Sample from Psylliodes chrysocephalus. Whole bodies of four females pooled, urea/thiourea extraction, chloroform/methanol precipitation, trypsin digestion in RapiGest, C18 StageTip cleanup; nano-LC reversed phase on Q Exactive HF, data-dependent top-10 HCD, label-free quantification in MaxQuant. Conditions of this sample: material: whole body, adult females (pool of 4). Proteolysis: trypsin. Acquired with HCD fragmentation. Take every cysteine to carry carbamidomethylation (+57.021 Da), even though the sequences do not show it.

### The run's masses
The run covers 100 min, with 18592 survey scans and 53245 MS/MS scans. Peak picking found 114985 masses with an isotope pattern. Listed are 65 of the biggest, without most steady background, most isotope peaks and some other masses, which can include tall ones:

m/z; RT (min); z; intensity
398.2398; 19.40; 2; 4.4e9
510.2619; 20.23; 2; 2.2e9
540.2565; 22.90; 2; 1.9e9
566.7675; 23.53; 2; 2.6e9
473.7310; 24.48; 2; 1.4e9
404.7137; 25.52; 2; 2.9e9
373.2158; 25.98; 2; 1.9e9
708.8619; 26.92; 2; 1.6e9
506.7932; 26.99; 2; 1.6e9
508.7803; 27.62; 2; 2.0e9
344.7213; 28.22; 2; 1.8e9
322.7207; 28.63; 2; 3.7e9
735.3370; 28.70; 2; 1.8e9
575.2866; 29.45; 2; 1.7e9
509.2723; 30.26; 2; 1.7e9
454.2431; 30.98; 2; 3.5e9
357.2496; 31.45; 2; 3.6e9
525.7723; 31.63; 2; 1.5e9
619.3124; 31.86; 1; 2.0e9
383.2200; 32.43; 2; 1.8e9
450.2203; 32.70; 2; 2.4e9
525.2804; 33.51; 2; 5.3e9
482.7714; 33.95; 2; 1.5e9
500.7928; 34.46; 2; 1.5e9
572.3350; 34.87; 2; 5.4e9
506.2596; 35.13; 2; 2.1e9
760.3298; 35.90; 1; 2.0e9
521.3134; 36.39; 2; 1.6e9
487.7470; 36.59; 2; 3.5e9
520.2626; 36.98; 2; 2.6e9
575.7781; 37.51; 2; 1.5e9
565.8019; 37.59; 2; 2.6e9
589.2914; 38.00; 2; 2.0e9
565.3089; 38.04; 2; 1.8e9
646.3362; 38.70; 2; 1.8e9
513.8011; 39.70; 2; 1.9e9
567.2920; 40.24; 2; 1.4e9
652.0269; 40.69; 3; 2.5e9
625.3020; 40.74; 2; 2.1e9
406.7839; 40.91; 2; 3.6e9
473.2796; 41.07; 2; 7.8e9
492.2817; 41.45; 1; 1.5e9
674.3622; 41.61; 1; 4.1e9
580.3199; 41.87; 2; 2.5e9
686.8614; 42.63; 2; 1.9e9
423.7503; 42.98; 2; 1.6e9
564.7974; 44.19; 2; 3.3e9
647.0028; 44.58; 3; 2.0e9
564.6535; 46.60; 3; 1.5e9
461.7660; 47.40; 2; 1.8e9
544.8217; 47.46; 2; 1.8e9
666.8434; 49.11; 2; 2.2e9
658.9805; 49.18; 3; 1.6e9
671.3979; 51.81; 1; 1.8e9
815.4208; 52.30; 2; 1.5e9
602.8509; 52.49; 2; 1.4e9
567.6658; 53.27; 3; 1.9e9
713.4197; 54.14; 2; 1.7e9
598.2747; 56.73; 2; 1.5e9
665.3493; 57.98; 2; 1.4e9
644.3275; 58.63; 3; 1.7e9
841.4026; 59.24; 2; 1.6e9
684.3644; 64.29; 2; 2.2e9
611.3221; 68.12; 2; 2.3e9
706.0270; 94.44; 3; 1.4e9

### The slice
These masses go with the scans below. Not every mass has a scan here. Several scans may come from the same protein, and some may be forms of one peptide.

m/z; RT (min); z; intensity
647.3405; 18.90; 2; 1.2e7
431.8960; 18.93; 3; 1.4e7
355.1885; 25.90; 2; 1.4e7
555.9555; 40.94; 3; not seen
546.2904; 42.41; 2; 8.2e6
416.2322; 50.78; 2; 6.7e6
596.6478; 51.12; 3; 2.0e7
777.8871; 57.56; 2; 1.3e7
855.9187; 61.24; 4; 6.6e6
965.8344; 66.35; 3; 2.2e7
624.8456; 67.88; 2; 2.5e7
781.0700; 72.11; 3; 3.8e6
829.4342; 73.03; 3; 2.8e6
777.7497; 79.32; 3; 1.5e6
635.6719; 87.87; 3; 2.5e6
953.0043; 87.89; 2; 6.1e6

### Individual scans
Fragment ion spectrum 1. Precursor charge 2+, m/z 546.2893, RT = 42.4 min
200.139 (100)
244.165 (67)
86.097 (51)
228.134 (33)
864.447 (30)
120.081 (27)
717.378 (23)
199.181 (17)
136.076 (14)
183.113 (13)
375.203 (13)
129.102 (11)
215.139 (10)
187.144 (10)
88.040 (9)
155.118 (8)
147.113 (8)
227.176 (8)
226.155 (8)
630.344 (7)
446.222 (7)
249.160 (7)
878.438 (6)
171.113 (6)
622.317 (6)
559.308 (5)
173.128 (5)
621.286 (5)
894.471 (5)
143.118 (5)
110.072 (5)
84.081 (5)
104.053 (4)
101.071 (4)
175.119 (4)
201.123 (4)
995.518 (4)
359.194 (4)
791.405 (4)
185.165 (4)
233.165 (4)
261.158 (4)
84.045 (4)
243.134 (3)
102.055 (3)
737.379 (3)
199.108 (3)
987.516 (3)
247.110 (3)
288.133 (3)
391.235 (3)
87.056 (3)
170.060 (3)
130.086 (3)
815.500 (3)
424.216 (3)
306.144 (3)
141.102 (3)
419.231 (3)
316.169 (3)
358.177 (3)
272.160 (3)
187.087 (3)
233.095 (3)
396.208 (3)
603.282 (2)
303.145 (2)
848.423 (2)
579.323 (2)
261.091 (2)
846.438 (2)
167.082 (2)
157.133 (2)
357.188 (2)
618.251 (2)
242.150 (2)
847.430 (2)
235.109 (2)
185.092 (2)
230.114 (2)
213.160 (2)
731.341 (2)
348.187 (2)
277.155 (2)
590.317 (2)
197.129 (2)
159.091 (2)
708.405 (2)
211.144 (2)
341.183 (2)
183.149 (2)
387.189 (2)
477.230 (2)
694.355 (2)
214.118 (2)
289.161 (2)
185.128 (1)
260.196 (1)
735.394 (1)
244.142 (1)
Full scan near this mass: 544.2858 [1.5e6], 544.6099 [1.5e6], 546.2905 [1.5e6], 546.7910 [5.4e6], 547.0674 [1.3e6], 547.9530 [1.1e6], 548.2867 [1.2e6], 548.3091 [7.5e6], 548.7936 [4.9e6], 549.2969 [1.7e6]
Best candidate: NLFSAISDPK (99%)
Source protein: L-lactate dehydrogenase (PSYICH_LOCUS23, A0A9P0CCN5)
Annotation: 200.139 [a2]; 244.165 [y2]; 86.097 [Imm-L/I]; 228.134 [b2]; 864.447 [y8]; 120.081 [Imm-F]; 717.378 [y7]; 183.113 [internal IS-18]; 375.203 [b3]; 129.102 [y1-18]; 88.040 [Imm-D]; 147.113 [y1]; 226.155 [y2-18]; 630.344 [y6]; 446.222 [y4]; 559.308 [y5]; 173.128 [internal IS-28]; 84.081 [Imm-K-17]; 201.123 [internal IS]; 359.194 [y3]; 233.165 [internal LF-28]; 261.158 [internal LF]; 288.133 [internal FSA-18]; 87.056 [a1]; 130.086 [y1-17]; 424.216 [y8-17^2]; 306.144 [internal FSA]; 419.231 [internal LFSA]; 358.177 [b3-17]; 272.160 [internal SAI]; 848.423 [b8]; 846.438 [y8-18]; 157.133 [internal AI-28]; 357.188 [b3-18]; 235.109 [internal FS]; 341.183 [y3-18]; 387.189 [internal AISD]; 185.128 [internal AI]

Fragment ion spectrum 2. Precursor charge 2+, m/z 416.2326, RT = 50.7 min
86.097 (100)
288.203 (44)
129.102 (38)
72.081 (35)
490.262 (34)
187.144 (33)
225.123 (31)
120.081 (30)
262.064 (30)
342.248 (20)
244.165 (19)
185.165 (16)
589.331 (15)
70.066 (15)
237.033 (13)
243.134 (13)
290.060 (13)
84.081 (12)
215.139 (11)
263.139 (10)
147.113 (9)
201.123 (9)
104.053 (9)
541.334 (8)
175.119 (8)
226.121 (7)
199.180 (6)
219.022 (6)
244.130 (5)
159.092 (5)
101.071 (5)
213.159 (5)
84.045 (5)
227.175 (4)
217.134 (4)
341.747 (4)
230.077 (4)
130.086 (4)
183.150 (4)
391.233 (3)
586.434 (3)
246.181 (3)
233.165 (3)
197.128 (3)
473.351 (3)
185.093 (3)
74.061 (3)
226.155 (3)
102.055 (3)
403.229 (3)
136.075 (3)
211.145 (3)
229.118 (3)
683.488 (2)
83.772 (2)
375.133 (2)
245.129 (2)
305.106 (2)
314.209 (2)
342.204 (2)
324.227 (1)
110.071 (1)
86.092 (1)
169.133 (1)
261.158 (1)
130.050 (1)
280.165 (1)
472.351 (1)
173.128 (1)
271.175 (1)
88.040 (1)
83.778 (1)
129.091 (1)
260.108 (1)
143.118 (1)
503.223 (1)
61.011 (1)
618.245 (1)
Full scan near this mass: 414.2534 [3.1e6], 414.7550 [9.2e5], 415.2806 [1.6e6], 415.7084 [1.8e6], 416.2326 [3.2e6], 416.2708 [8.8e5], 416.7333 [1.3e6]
Best candidate: [Acetyl]-SLVSDLR (99%)
Source protein: RNA polymerase II subunit A C-terminal domain phosphatase SSU72 (PSYICH_LOCUS9696, A0A9P0GFG8)
Annotation: 86.097 [Imm-L/I]; 288.203 [y2]; 72.081 [Imm-V]; 490.262 [y4]; 225.123 [b2-18]; 185.165 [internal LV-28]; 589.331 [y5]; 243.134 [b2]; 215.139 [a2]; 201.123 [internal DL-28]; 175.119 [y1]; 213.159 [internal LV]; 102.055 [a1]; 403.229 [y3]; 229.118 [internal DL]; 314.209 [a3]; 342.204 [b3]; 130.050 [b1]; 271.175 [y2-17]; 88.040 [Imm-D]

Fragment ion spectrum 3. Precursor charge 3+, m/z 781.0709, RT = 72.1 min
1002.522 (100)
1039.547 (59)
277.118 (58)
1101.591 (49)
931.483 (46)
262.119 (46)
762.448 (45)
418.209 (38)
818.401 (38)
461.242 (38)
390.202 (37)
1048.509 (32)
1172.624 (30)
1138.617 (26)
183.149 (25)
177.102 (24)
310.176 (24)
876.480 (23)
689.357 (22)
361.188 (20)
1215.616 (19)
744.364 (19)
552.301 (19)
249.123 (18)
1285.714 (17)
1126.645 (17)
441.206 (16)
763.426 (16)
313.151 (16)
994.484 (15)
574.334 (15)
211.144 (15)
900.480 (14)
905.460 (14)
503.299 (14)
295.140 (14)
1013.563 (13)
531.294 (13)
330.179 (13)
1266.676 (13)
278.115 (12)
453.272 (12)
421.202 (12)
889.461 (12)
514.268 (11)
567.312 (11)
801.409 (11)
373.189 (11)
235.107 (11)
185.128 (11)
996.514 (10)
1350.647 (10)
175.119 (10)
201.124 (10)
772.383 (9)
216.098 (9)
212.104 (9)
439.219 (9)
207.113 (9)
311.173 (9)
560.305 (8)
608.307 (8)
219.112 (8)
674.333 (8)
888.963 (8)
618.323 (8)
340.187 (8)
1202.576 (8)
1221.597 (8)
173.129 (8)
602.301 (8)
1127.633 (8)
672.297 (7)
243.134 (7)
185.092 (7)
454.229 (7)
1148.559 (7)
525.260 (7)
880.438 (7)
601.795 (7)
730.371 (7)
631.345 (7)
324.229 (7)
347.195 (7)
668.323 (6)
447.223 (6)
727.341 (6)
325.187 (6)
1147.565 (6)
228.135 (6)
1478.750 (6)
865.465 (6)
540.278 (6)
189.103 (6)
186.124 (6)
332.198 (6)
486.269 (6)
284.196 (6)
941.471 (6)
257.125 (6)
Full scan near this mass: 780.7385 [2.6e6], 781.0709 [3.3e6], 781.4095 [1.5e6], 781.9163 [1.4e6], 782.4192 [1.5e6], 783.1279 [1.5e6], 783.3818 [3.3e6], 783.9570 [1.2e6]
Best candidate: FSISQGQLFALVPFDREEQK selected as M+2 (55%)
Source protein: DE-cadherin (PSYICH_LOCUS4514, A0A9P0GA18), if the peptide is right
Annotation: 1048.509 [y8]; 689.357 [y5]; 330.179 [b3-18]; 889.461 [y15^2+i]; 235.107 [b2]; 996.514 [y17^2]; 207.113 [a2]; 888.963 [y15^2]; 602.301 [b6-18]; 1148.559 [y9+i]; 880.438 [y15-17^2]; 1147.565 [y9]; 1478.750 [y12]

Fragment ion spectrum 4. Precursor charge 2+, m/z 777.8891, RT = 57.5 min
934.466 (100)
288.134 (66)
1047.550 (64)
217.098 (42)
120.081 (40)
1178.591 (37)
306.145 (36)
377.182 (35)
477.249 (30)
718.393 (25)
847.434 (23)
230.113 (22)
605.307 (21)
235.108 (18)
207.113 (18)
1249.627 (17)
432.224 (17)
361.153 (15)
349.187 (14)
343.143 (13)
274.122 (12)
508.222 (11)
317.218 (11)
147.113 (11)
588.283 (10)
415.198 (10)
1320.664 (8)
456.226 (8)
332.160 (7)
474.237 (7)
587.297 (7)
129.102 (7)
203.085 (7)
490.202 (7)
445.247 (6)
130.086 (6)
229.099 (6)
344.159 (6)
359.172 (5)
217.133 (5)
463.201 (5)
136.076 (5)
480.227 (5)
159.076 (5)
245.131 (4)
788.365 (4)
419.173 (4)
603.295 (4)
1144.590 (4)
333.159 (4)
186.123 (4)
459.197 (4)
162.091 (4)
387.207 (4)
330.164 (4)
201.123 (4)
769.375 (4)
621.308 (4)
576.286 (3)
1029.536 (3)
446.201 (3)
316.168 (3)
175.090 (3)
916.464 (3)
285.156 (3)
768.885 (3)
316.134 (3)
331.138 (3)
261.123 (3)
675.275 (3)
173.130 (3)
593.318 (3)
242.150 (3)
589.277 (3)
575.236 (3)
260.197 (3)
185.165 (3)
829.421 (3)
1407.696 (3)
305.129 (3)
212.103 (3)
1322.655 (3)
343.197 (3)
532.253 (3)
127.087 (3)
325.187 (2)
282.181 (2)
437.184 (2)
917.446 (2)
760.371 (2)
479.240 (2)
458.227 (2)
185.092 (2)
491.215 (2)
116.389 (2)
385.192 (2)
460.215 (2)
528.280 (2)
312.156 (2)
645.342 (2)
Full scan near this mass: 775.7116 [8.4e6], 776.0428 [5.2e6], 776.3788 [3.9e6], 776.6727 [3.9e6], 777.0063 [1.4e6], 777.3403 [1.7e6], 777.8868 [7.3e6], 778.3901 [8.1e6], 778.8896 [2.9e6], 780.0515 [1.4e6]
Best candidate: FSAAMLSEIQCGIK (99%)
Source protein: L-lactate dehydrogenase (PSYICH_LOCUS23, A0A9P0CCN5)
Annotation: 934.466 [y8]; 288.134 [b3-18]; 1047.550 [y9]; 217.098 [b2-18]; 120.081 [Imm-F]; 1178.591 [y10]; 306.145 [b3]; 377.182 [b4]; 477.249 [y4]; 718.393 [y6]; 847.434 [y7]; 230.113 [internal SAA]; 605.307 [y5]; 235.108 [b2]; 207.113 [a2]; 1249.627 [y11]; 361.153 [internal SAAM]; 349.187 [a4]; 274.122 [internal AAM]; 508.222 [b5]; 317.218 [y3]; 147.113 [y1]; 588.283 [y5-17]; 1320.664 [y12]; 129.102 [y1-18]; 203.085 [internal AM]; 130.086 [y1-17]; 359.172 [b4-18]; 480.227 [a5]; 159.076 [internal SA]; 245.131 [internal ML]; 603.295 [b6-18]; 387.207 [internal AAML]; 330.164 [internal LSE]; 201.123 [internal LS]; 769.375 [p-17^2]; 621.308 [b6]; 1029.536 [y9-18]; 316.168 [internal AML]; 175.090 [internal AM-28]; 916.464 [y8-18]; 768.885 [p-18^2]; 173.130 [internal LS-28]; 242.150 [internal IQ]; 260.197 [y2]; 829.421 [y7-18]; 1407.696 [y13]; 212.103 [internal SAA-18]; 917.446 [y8-17]; 458.227 [internal SEIQ]; 312.156 [internal LSE-18]

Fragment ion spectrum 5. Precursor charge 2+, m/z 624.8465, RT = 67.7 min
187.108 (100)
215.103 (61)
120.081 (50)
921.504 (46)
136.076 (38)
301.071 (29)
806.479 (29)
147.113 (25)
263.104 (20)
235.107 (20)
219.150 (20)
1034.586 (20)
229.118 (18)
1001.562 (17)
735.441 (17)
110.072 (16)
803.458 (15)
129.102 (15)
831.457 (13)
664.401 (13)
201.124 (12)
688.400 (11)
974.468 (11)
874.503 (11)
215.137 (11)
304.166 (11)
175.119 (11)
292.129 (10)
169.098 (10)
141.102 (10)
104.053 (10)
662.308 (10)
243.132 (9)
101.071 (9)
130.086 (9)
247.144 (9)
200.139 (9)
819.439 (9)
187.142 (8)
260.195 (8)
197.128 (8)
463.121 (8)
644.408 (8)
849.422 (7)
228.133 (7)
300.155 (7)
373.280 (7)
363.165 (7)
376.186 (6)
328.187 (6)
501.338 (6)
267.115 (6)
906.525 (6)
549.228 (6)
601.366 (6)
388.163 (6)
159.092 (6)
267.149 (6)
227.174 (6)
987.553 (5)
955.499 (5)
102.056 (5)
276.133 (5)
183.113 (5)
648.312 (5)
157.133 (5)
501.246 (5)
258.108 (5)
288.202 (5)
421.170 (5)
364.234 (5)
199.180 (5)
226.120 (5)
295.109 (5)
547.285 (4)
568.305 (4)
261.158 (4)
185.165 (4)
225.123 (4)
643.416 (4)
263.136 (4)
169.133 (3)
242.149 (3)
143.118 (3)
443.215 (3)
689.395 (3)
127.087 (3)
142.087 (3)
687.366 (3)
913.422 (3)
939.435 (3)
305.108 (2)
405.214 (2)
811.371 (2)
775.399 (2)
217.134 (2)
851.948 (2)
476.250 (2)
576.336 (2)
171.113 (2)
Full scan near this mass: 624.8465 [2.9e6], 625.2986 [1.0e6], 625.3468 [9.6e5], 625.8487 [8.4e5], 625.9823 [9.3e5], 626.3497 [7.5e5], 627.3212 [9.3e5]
Best candidate: DVIDAAYQIIK (99%)
Source protein: L-lactate dehydrogenase (PSYICH_LOCUS23, A0A9P0CCN5)
Annotation: 187.108 [a2]; 215.103 [b2]; 921.504 [y8]; 136.076 [Imm-Y]; 806.479 [y7]; 147.113 [y1]; 1034.586 [y9]; 735.441 [y6]; 129.102 [y1-18]; 664.401 [y5]; 101.071 [Imm-Q]; 130.086 [y1-17]; 260.195 [y2]; 300.155 [internal IDA]; 373.280 [y3]; 363.165 [internal AYQ]; 328.187 [b3]; 501.338 [y4]; 258.108 [internal DAA]; 421.170 [internal DAAY]; 443.215 [b4]; 405.214 [internal YQI]; 476.250 [internal AYQI]

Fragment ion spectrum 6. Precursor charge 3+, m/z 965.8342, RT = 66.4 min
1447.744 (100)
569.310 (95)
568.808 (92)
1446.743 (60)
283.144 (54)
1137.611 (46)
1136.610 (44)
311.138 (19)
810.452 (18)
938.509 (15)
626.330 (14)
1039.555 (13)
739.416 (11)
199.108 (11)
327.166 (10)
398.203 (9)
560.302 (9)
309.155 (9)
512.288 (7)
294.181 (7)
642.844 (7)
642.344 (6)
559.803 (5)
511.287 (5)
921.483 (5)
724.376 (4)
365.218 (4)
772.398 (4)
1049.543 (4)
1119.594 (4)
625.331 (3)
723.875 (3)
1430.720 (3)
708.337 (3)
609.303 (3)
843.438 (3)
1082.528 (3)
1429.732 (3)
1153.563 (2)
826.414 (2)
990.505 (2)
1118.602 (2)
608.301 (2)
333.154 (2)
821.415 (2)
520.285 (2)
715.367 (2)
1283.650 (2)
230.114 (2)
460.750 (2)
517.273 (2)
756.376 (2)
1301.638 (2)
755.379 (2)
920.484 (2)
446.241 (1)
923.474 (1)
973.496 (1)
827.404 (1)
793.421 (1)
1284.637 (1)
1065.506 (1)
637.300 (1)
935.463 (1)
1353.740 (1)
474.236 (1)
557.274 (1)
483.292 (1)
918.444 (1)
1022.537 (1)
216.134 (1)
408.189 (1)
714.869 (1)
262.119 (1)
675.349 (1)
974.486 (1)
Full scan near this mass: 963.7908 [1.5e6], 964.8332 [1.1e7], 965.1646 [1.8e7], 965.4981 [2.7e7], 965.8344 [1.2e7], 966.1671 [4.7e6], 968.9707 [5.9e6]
Best candidate: unidentified

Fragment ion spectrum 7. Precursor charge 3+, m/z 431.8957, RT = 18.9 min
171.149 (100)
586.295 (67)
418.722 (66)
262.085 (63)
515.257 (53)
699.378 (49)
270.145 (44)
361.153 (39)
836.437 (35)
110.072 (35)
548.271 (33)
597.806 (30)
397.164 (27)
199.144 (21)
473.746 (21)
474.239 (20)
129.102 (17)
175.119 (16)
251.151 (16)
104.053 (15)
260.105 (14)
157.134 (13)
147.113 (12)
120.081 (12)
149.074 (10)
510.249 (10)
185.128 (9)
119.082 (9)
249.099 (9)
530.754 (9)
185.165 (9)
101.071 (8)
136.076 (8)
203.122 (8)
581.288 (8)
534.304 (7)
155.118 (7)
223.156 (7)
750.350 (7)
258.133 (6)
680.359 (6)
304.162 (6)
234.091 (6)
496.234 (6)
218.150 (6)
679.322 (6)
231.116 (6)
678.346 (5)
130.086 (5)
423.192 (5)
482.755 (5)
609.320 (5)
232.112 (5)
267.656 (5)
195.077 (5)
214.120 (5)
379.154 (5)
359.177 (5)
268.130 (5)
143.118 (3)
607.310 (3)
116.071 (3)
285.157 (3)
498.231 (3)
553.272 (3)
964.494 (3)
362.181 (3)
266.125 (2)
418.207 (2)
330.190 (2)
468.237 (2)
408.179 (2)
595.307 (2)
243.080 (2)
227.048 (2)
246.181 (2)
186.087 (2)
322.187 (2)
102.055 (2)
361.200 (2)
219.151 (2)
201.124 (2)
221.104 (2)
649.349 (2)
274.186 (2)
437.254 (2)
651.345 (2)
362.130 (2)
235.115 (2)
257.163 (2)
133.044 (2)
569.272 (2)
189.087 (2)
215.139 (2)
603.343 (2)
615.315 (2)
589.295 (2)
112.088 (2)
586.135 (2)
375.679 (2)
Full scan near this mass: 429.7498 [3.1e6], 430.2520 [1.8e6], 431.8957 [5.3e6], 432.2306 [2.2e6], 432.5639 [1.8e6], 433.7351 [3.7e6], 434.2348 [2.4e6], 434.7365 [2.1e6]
Best candidate: VVMQHLAPNER (99%)
Source protein: L-lactate dehydrogenase (PSYICH_LOCUS23, A0A9P0CCN5)
Annotation: 171.149 [a2]; 586.295 [y5]; 418.722 [y7^2]; 515.257 [y4]; 699.378 [y6]; 836.437 [y7]; 110.072 [Imm-H]; 548.271 [y9^2]; 597.806 [y10^2]; 397.164 [internal MQH]; 199.144 [b2]; 473.746 [y8-18^2]; 474.239 [y8-17^2]; 175.119 [y1]; 251.151 [internal HL]; 104.053 [Imm-M]; 260.105 [internal MQ]; 157.134 [internal LA-28]; 510.249 [internal MQHL]; 185.128 [internal LA]; 101.071 [Imm-Q]; 203.122 [internal VM-28]; 223.156 [internal HL-28]; 258.133 [y4^2]; 304.162 [y2]; 496.234 [internal VMQH]; 231.116 [internal VM]; 482.755 [y8^2]; 232.112 [internal MQ-28]; 359.177 [internal VMQ]; 498.231 [y4-17]; 964.494 [y8]; 266.125 [internal QH]; 418.207 [y3]; 595.307 [b5]; 322.187 [internal HLA]; 102.055 [Imm-E]; 569.272 [y5-17]; 589.295 [y10-17^2]; 112.088 [Imm-R-17]

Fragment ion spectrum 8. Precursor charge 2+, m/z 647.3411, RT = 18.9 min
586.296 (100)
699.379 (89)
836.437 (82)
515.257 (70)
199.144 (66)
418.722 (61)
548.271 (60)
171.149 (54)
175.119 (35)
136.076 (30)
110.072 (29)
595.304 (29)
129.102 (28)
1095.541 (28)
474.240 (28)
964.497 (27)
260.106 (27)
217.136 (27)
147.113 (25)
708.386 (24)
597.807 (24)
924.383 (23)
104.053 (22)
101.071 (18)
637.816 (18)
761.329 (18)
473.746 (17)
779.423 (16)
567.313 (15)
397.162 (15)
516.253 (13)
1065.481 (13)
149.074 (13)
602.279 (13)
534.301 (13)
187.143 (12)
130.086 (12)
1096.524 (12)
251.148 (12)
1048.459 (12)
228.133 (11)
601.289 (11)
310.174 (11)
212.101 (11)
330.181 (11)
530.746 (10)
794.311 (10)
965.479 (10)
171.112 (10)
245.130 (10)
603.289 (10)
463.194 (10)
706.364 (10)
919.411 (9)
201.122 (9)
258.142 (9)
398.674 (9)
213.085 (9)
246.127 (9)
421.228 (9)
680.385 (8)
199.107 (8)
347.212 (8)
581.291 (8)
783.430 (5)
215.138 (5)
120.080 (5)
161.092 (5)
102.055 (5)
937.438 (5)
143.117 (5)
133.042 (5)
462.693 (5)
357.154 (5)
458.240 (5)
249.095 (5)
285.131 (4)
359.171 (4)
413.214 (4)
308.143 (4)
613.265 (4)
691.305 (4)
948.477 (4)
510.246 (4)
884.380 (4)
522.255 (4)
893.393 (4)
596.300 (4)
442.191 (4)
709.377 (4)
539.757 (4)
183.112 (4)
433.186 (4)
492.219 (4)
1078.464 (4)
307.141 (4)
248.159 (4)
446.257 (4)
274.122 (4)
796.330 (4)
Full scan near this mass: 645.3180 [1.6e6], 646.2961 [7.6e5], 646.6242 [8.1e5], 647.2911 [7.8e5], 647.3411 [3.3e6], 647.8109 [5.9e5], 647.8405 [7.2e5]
The same neutral mass as scan 7, at another charge and at about the same time. Recurring here: scan 7's y4, y5, y6, y7, y7^2, y8, y9^2 and y10^2.
Best candidate: VVMQHLAPNER (99%)
Source protein: L-lactate dehydrogenase (PSYICH_LOCUS23, A0A9P0CCN5)
Annotation: 586.296 [y5]; 699.379 [y6]; 836.437 [y7]; 515.257 [y4]; 199.144 [b2]; 418.722 [y7^2]; 548.271 [y9^2]; 171.149 [a2]; 175.119 [y1]; 110.072 [Imm-H]; 595.304 [b5]; 1095.541 [y9]; 474.240 [y8-17^2]; 964.497 [y8]; 260.106 [internal MQ]; 708.386 [b6]; 597.807 [y10^2]; 104.053 [Imm-M]; 101.071 [Imm-Q]; 473.746 [y8-18^2]; 779.423 [b7]; 251.148 [internal HL]; 212.101 [internal PN]; 330.181 [b3]; 102.055 [Imm-E]; 458.240 [b4]; 510.246 [internal MQHL]; 539.757 [y9-17^2]

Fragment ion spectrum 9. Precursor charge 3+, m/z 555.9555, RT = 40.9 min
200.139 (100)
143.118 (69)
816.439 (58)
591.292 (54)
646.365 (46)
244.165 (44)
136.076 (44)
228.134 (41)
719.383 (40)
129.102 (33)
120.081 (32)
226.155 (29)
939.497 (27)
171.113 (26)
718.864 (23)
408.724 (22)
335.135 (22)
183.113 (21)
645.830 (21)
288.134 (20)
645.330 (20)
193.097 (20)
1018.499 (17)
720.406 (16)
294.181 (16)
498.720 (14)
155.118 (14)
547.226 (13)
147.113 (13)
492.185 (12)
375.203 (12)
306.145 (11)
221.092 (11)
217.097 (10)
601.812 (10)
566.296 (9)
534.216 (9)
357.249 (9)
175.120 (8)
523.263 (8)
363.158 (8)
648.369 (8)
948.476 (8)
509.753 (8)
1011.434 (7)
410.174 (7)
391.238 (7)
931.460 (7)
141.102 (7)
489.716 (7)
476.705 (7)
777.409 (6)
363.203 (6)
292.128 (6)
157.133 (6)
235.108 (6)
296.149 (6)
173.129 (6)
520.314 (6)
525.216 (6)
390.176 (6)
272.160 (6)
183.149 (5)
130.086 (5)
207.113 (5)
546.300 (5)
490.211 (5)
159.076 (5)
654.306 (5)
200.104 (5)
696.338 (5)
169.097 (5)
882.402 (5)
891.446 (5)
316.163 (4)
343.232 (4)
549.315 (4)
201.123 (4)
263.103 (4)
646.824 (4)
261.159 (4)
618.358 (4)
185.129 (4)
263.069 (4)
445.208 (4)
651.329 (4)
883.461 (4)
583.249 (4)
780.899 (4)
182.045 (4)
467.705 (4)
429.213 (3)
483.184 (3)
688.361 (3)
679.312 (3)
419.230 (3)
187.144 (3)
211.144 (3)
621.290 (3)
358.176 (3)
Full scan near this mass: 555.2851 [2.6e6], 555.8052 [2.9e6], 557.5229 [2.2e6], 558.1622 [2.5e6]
Best candidate: NLFSAISDPKPMTSR selected as M+2 (99%)
Source protein: L-lactate dehydrogenase (PSYICH_LOCUS23, A0A9P0CCN5)
Annotation: 200.139 [a2]; 816.439 [y7]; 591.292 [y5]; 228.134 [b2]; 719.383 [y6]; 120.081 [Imm-F]; 226.155 [internal PK]; 718.864 [y13^2]; 408.724 [y7^2]; 183.113 [internal IS-18]; 645.830 [y12^2+i]; 288.134 [internal FSA-18]; 645.330 [y12^2]; 1018.499 [y9]; 375.203 [b3]; 306.145 [internal FSA]; 217.097 [internal FS-18]; 601.812 [y11^2]; 566.296 [y10^2]; 175.120 [y1]; 509.753 [y9^2]; 931.460 [y8]; 157.133 [internal AI-28]; 235.108 [internal FS]; 296.149 [y5^2]; 173.129 [internal IS-28]; 272.160 [internal SAI]; 207.113 [internal FS-28]; 159.076 [internal SA]; 201.123 [internal IS]; 261.159 [internal LF]; 185.129 [internal AI]; 445.208 [b4-17]; 651.329 [b12^2]; 419.230 [internal LFSA]; 358.176 [b3-17]

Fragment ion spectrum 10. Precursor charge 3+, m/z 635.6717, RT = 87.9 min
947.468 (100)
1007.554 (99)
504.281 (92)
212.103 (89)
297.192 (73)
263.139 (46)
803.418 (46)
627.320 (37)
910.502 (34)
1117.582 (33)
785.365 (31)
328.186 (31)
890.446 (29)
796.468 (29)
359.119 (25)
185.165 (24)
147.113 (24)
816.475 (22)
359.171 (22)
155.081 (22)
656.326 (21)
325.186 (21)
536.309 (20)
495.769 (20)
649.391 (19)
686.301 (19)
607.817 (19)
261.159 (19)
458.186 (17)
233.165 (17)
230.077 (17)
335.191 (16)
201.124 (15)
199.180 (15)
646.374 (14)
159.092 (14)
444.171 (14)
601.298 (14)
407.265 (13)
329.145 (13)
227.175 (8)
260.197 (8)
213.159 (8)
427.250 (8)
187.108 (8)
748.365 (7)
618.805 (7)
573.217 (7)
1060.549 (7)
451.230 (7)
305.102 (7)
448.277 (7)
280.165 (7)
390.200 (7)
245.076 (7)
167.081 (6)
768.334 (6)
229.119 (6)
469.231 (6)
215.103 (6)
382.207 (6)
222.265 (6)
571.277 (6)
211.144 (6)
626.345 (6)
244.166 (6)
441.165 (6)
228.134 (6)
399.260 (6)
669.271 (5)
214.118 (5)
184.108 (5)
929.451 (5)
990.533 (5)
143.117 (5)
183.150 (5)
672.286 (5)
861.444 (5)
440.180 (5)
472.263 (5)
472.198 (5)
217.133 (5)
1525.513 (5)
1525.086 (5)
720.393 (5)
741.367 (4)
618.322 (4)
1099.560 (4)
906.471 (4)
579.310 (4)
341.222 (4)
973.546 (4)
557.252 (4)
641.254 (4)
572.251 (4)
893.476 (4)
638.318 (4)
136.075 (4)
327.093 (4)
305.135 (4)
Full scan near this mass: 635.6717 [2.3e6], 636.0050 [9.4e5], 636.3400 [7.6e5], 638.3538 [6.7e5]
Best candidate: VLDVNDEIPNFLEFLK (99%)
Source protein: DE-cadherin (PSYICH_LOCUS4514, A0A9P0GA18)
Annotation: 1007.554 [y8]; 504.281 [y8^2]; 910.502 [y7]; 785.365 [b7]; 328.186 [b3]; 796.468 [y6]; 359.119 [internal NDE]; 185.165 [a2]; 147.113 [y1]; 359.171 [internal PNF]; 656.326 [b6]; 325.186 [internal IPN]; 536.309 [y4]; 495.769 [y8-17^2]; 649.391 [y5]; 458.186 [internal VNDE]; 444.171 [internal DVND]; 601.298 [internal PNFLE]; 407.265 [y3]; 329.145 [internal DVN]; 260.197 [y2]; 213.159 [b2]; 427.250 [b4]; 748.365 [internal PNFLEF]; 390.200 [internal FLE]; 768.334 [b7-17]; 399.260 [a4]; 990.533 [y8-17]; 893.476 [y7-17]; 638.318 [b6-18]

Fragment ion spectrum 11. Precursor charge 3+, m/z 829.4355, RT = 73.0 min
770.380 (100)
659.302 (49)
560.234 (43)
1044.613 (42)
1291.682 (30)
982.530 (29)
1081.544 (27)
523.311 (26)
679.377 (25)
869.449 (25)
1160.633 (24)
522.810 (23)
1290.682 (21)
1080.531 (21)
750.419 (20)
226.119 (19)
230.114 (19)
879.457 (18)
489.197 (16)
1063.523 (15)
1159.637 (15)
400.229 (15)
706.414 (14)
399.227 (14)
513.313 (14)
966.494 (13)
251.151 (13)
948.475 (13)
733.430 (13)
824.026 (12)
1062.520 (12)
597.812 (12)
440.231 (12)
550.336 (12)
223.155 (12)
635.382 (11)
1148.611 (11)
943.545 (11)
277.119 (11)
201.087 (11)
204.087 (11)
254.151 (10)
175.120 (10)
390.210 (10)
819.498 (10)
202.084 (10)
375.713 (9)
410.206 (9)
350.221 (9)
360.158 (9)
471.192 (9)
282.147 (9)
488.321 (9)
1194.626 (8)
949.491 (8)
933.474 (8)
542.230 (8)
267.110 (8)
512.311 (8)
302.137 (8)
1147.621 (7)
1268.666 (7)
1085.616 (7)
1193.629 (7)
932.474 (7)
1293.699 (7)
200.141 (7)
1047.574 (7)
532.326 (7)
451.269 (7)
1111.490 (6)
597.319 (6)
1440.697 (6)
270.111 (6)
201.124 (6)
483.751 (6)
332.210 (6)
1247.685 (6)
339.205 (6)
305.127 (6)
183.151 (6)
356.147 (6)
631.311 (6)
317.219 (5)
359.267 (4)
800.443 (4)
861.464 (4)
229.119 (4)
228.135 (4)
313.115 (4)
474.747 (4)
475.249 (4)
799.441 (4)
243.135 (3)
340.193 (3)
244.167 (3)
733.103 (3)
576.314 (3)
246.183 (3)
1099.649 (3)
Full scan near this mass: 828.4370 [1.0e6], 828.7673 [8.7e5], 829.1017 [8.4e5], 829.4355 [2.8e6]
Best candidate: HIVTVEAESNIMDPQLAFELVK selected as M+3 (99%)
Source protein: DE-cadherin (PSYICH_LOCUS4514, A0A9P0GA18)
Annotation: 1044.613 [y9]; 1291.682 [y11+i]; 523.311 [y9^2+i]; 679.377 [b6]; 1160.633 [y10+i]; 522.810 [y9^2]; 1290.682 [y11]; 1080.531 [b10]; 750.419 [b7]; 879.457 [b8]; 1063.523 [b10-17]; 1159.637 [y10]; 706.414 [y6]; 966.494 [b9]; 251.151 [b2]; 948.475 [b9-18]; 1062.520 [b10-18]; 440.231 [b8^2]; 550.336 [b5]; 223.155 [a2]; 635.382 [y5]; 819.498 [y7]; 375.713 [b7^2]; 350.221 [b3]; 360.158 [internal IMD]; 1194.626 [b11+i]; 1193.629 [b11]; 532.326 [b5-18]; 451.269 [b4]; 597.319 [b11^2]; 483.751 [b9^2]; 332.210 [b3-18]; 339.205 [internal PQL]; 359.267 [y3]; 474.747 [b9-18^2]; 475.249 [b9-18^2+i]; 340.193 [b6^2]; 246.183 [y2]

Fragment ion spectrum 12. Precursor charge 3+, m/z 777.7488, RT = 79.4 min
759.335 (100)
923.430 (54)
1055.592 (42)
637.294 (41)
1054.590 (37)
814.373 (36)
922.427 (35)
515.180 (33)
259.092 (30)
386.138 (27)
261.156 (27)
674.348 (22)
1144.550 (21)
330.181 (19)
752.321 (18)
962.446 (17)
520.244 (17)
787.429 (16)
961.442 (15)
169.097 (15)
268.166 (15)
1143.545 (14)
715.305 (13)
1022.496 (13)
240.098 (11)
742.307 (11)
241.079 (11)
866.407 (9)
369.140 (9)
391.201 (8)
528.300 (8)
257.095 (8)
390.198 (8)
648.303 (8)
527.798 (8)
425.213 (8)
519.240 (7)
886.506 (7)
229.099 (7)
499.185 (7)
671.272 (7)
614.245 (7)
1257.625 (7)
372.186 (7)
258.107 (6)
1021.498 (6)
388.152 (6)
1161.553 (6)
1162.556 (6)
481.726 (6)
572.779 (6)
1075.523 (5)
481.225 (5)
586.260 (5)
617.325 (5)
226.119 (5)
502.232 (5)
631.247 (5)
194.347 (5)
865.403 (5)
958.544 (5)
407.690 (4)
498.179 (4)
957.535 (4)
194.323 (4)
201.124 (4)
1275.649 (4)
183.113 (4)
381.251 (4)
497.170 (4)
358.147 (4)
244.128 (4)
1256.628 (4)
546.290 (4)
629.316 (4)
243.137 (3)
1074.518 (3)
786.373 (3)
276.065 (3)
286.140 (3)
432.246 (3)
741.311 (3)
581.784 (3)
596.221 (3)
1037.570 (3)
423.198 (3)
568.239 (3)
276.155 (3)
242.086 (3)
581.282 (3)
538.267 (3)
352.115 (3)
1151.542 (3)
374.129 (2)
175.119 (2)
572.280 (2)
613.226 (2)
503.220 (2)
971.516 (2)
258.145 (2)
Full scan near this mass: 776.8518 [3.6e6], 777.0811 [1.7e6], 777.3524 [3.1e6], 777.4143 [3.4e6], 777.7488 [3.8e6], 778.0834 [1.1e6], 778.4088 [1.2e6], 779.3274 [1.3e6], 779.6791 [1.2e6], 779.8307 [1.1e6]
Best candidate: HGLDYEVFLSLPAVIGANGVEK selected as M+3 (99%)
Source protein: L-lactate dehydrogenase (PSYICH_LOCUS23, A0A9P0CCN5)
Annotation: 1055.592 [y11+i]; 1054.590 [y11]; 814.373 [b7]; 674.348 [y7]; 1144.550 [b10-18+i]; 962.446 [b8+i]; 787.429 [y8]; 961.442 [b8]; 268.166 [internal PAV]; 1143.545 [b10-18]; 715.305 [b6]; 528.300 [y11^2+i]; 527.798 [y11^2]; 886.506 [y9]; 1257.625 [b11-18+i]; 1161.553 [b10]; 1162.556 [b10+i]; 481.726 [b8^2+i]; 572.779 [b10-18^2+i]; 1075.523 [b9+i]; 481.225 [b8^2]; 586.260 [b5]; 617.325 [y6]; 958.544 [y10+i]; 407.690 [b7^2]; 957.535 [y10]; 381.251 [internal LPAV]; 1256.628 [b11-18]; 546.290 [y5]; 1074.518 [b9]; 786.373 [a7]; 286.140 [internal GLD]; 432.246 [y4]; 581.784 [b10^2+i]; 1037.570 [y11-17]; 423.198 [b4]; 276.155 [y2]; 581.282 [b10^2]; 572.280 [b10-18^2]; 258.145 [y2-18]

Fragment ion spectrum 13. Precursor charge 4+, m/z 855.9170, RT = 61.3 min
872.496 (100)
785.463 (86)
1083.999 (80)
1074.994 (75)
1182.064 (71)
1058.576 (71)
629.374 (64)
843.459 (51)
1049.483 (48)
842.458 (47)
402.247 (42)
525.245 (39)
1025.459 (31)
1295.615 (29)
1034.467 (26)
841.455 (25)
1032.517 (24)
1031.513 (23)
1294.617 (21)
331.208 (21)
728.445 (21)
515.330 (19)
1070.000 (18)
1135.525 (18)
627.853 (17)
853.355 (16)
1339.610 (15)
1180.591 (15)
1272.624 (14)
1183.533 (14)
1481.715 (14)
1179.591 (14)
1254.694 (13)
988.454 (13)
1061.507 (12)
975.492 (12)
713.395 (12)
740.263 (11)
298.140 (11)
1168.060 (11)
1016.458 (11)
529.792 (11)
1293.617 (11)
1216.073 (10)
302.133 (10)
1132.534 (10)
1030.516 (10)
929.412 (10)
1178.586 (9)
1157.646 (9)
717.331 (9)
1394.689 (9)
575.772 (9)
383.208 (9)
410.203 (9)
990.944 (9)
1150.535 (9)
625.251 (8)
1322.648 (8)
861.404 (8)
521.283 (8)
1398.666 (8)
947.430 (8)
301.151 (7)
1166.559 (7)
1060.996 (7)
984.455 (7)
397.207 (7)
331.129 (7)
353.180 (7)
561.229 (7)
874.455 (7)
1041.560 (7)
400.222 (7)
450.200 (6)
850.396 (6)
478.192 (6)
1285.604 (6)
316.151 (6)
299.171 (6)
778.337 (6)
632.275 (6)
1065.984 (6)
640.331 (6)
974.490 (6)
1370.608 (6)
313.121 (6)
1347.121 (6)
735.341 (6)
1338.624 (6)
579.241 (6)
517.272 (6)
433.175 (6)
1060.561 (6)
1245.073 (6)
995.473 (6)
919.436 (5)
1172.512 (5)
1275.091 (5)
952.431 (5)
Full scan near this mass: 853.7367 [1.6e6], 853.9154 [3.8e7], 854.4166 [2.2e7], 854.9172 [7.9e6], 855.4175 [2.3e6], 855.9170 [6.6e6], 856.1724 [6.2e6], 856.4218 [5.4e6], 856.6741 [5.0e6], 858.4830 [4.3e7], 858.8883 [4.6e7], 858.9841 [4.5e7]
Best candidate: LGCSTSSVHGWIIGEHGDSSVPVWSGVNIAGVR (90%)
Source protein: L-lactate dehydrogenase (PSYICH_LOCUS23, A0A9P0CCN5)
Annotation: 872.496 [y9]; 785.463 [y8]; 1083.999 [b21^2]; 1074.994 [b21-18^2]; 1182.064 [b23^2]; 1058.576 [y10]; 629.374 [y6]; 402.247 [y4]; 1025.459 [b20-18^2]; 1034.467 [b20^2]; 331.208 [y3]; 728.445 [y7]; 515.330 [y5]; 627.853 [y12^2]; 1254.694 [y12]; 529.792 [y10^2]; 1132.534 [b22^2]; 929.412 [b9]; 1157.646 [y11]; 383.208 [internal PVW]; 990.944 [b19^2]; 861.404 [b16^2]; 521.283 [y10-17^2]; 1398.666 [b13]; 947.430 [b18^2]; 1041.560 [y10-17]; 850.396 [b24^3]; 1285.604 [b12]; 299.171 [internal NIA]; 974.490 [y19-18^2]; 1347.121 [b26^2]; 1172.512 [b11]; 1275.091 [b24^2]

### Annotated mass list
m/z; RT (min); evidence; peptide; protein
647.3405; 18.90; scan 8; VVMQHLAPNER; L-lactate dehydrogenase (A0A9P0CCN5)
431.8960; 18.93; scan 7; VVMQHLAPNER; L-lactate dehydrogenase (A0A9P0CCN5)
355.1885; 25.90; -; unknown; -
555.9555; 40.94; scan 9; NLFSAISDPKPMTSR selected as M+2; L-lactate dehydrogenase (A0A9P0CCN5)
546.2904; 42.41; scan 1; NLFSAISDPK; L-lactate dehydrogenase (A0A9P0CCN5)
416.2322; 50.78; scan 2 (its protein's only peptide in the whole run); [Acetyl]-SLVSDLR; RNA polymerase II subunit A C-terminal domain phosphatase SSU72 (A0A9P0GFG8) (rests on one peptide)
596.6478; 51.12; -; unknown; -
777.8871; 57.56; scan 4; FSAAMLSEIQCGIK; L-lactate dehydrogenase (A0A9P0CCN5)
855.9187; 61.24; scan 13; LGCSTSSVHGWIIGEHGDSSVPVWSGVNIAGVR; L-lactate dehydrogenase (A0A9P0CCN5)
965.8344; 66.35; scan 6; unknown; -
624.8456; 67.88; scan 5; DVIDAAYQIIK; L-lactate dehydrogenase (A0A9P0CCN5)
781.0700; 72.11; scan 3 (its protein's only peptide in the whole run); FSISQGQLFALVPFDREEQK selected as M+2 (uncertain); DE-cadherin (A0A9P0GA18), if the peptide is right (rests on one peptide)
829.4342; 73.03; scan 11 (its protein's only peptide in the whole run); HIVTVEAESNIMDPQLAFELVK selected as M+3; DE-cadherin (A0A9P0GA18) (rests on one peptide)
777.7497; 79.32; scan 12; HGLDYEVFLSLPAVIGANGVEK selected as M+3; L-lactate dehydrogenase (A0A9P0CCN5)
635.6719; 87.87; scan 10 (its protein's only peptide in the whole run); VLDVNDEIPNFLEFLK; DE-cadherin (A0A9P0GA18) (rests on one peptide)
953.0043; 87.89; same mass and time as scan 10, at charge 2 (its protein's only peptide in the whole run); VLDVNDEIPNFLEFLK; DE-cadherin (A0A9P0GA18) (rests on one peptide)

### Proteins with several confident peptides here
- Scans 1, 4, 5, 7, 8, 9, 12 and 13: 7 peptides of L-lactate dehydrogenase (PSYICH_LOCUS23, A0A9P0CCN5). These scans cover residues 7-21, 178-210, 233-243, 281-313 and 318-331 of its 332 residues.
- Scans 10 and 11: 2 peptides of DE-cadherin (PSYICH_LOCUS4514, A0A9P0GA18). These scans cover residues 297-318 and 377-392 of its 1472 residues. Scan 3 may belong here too.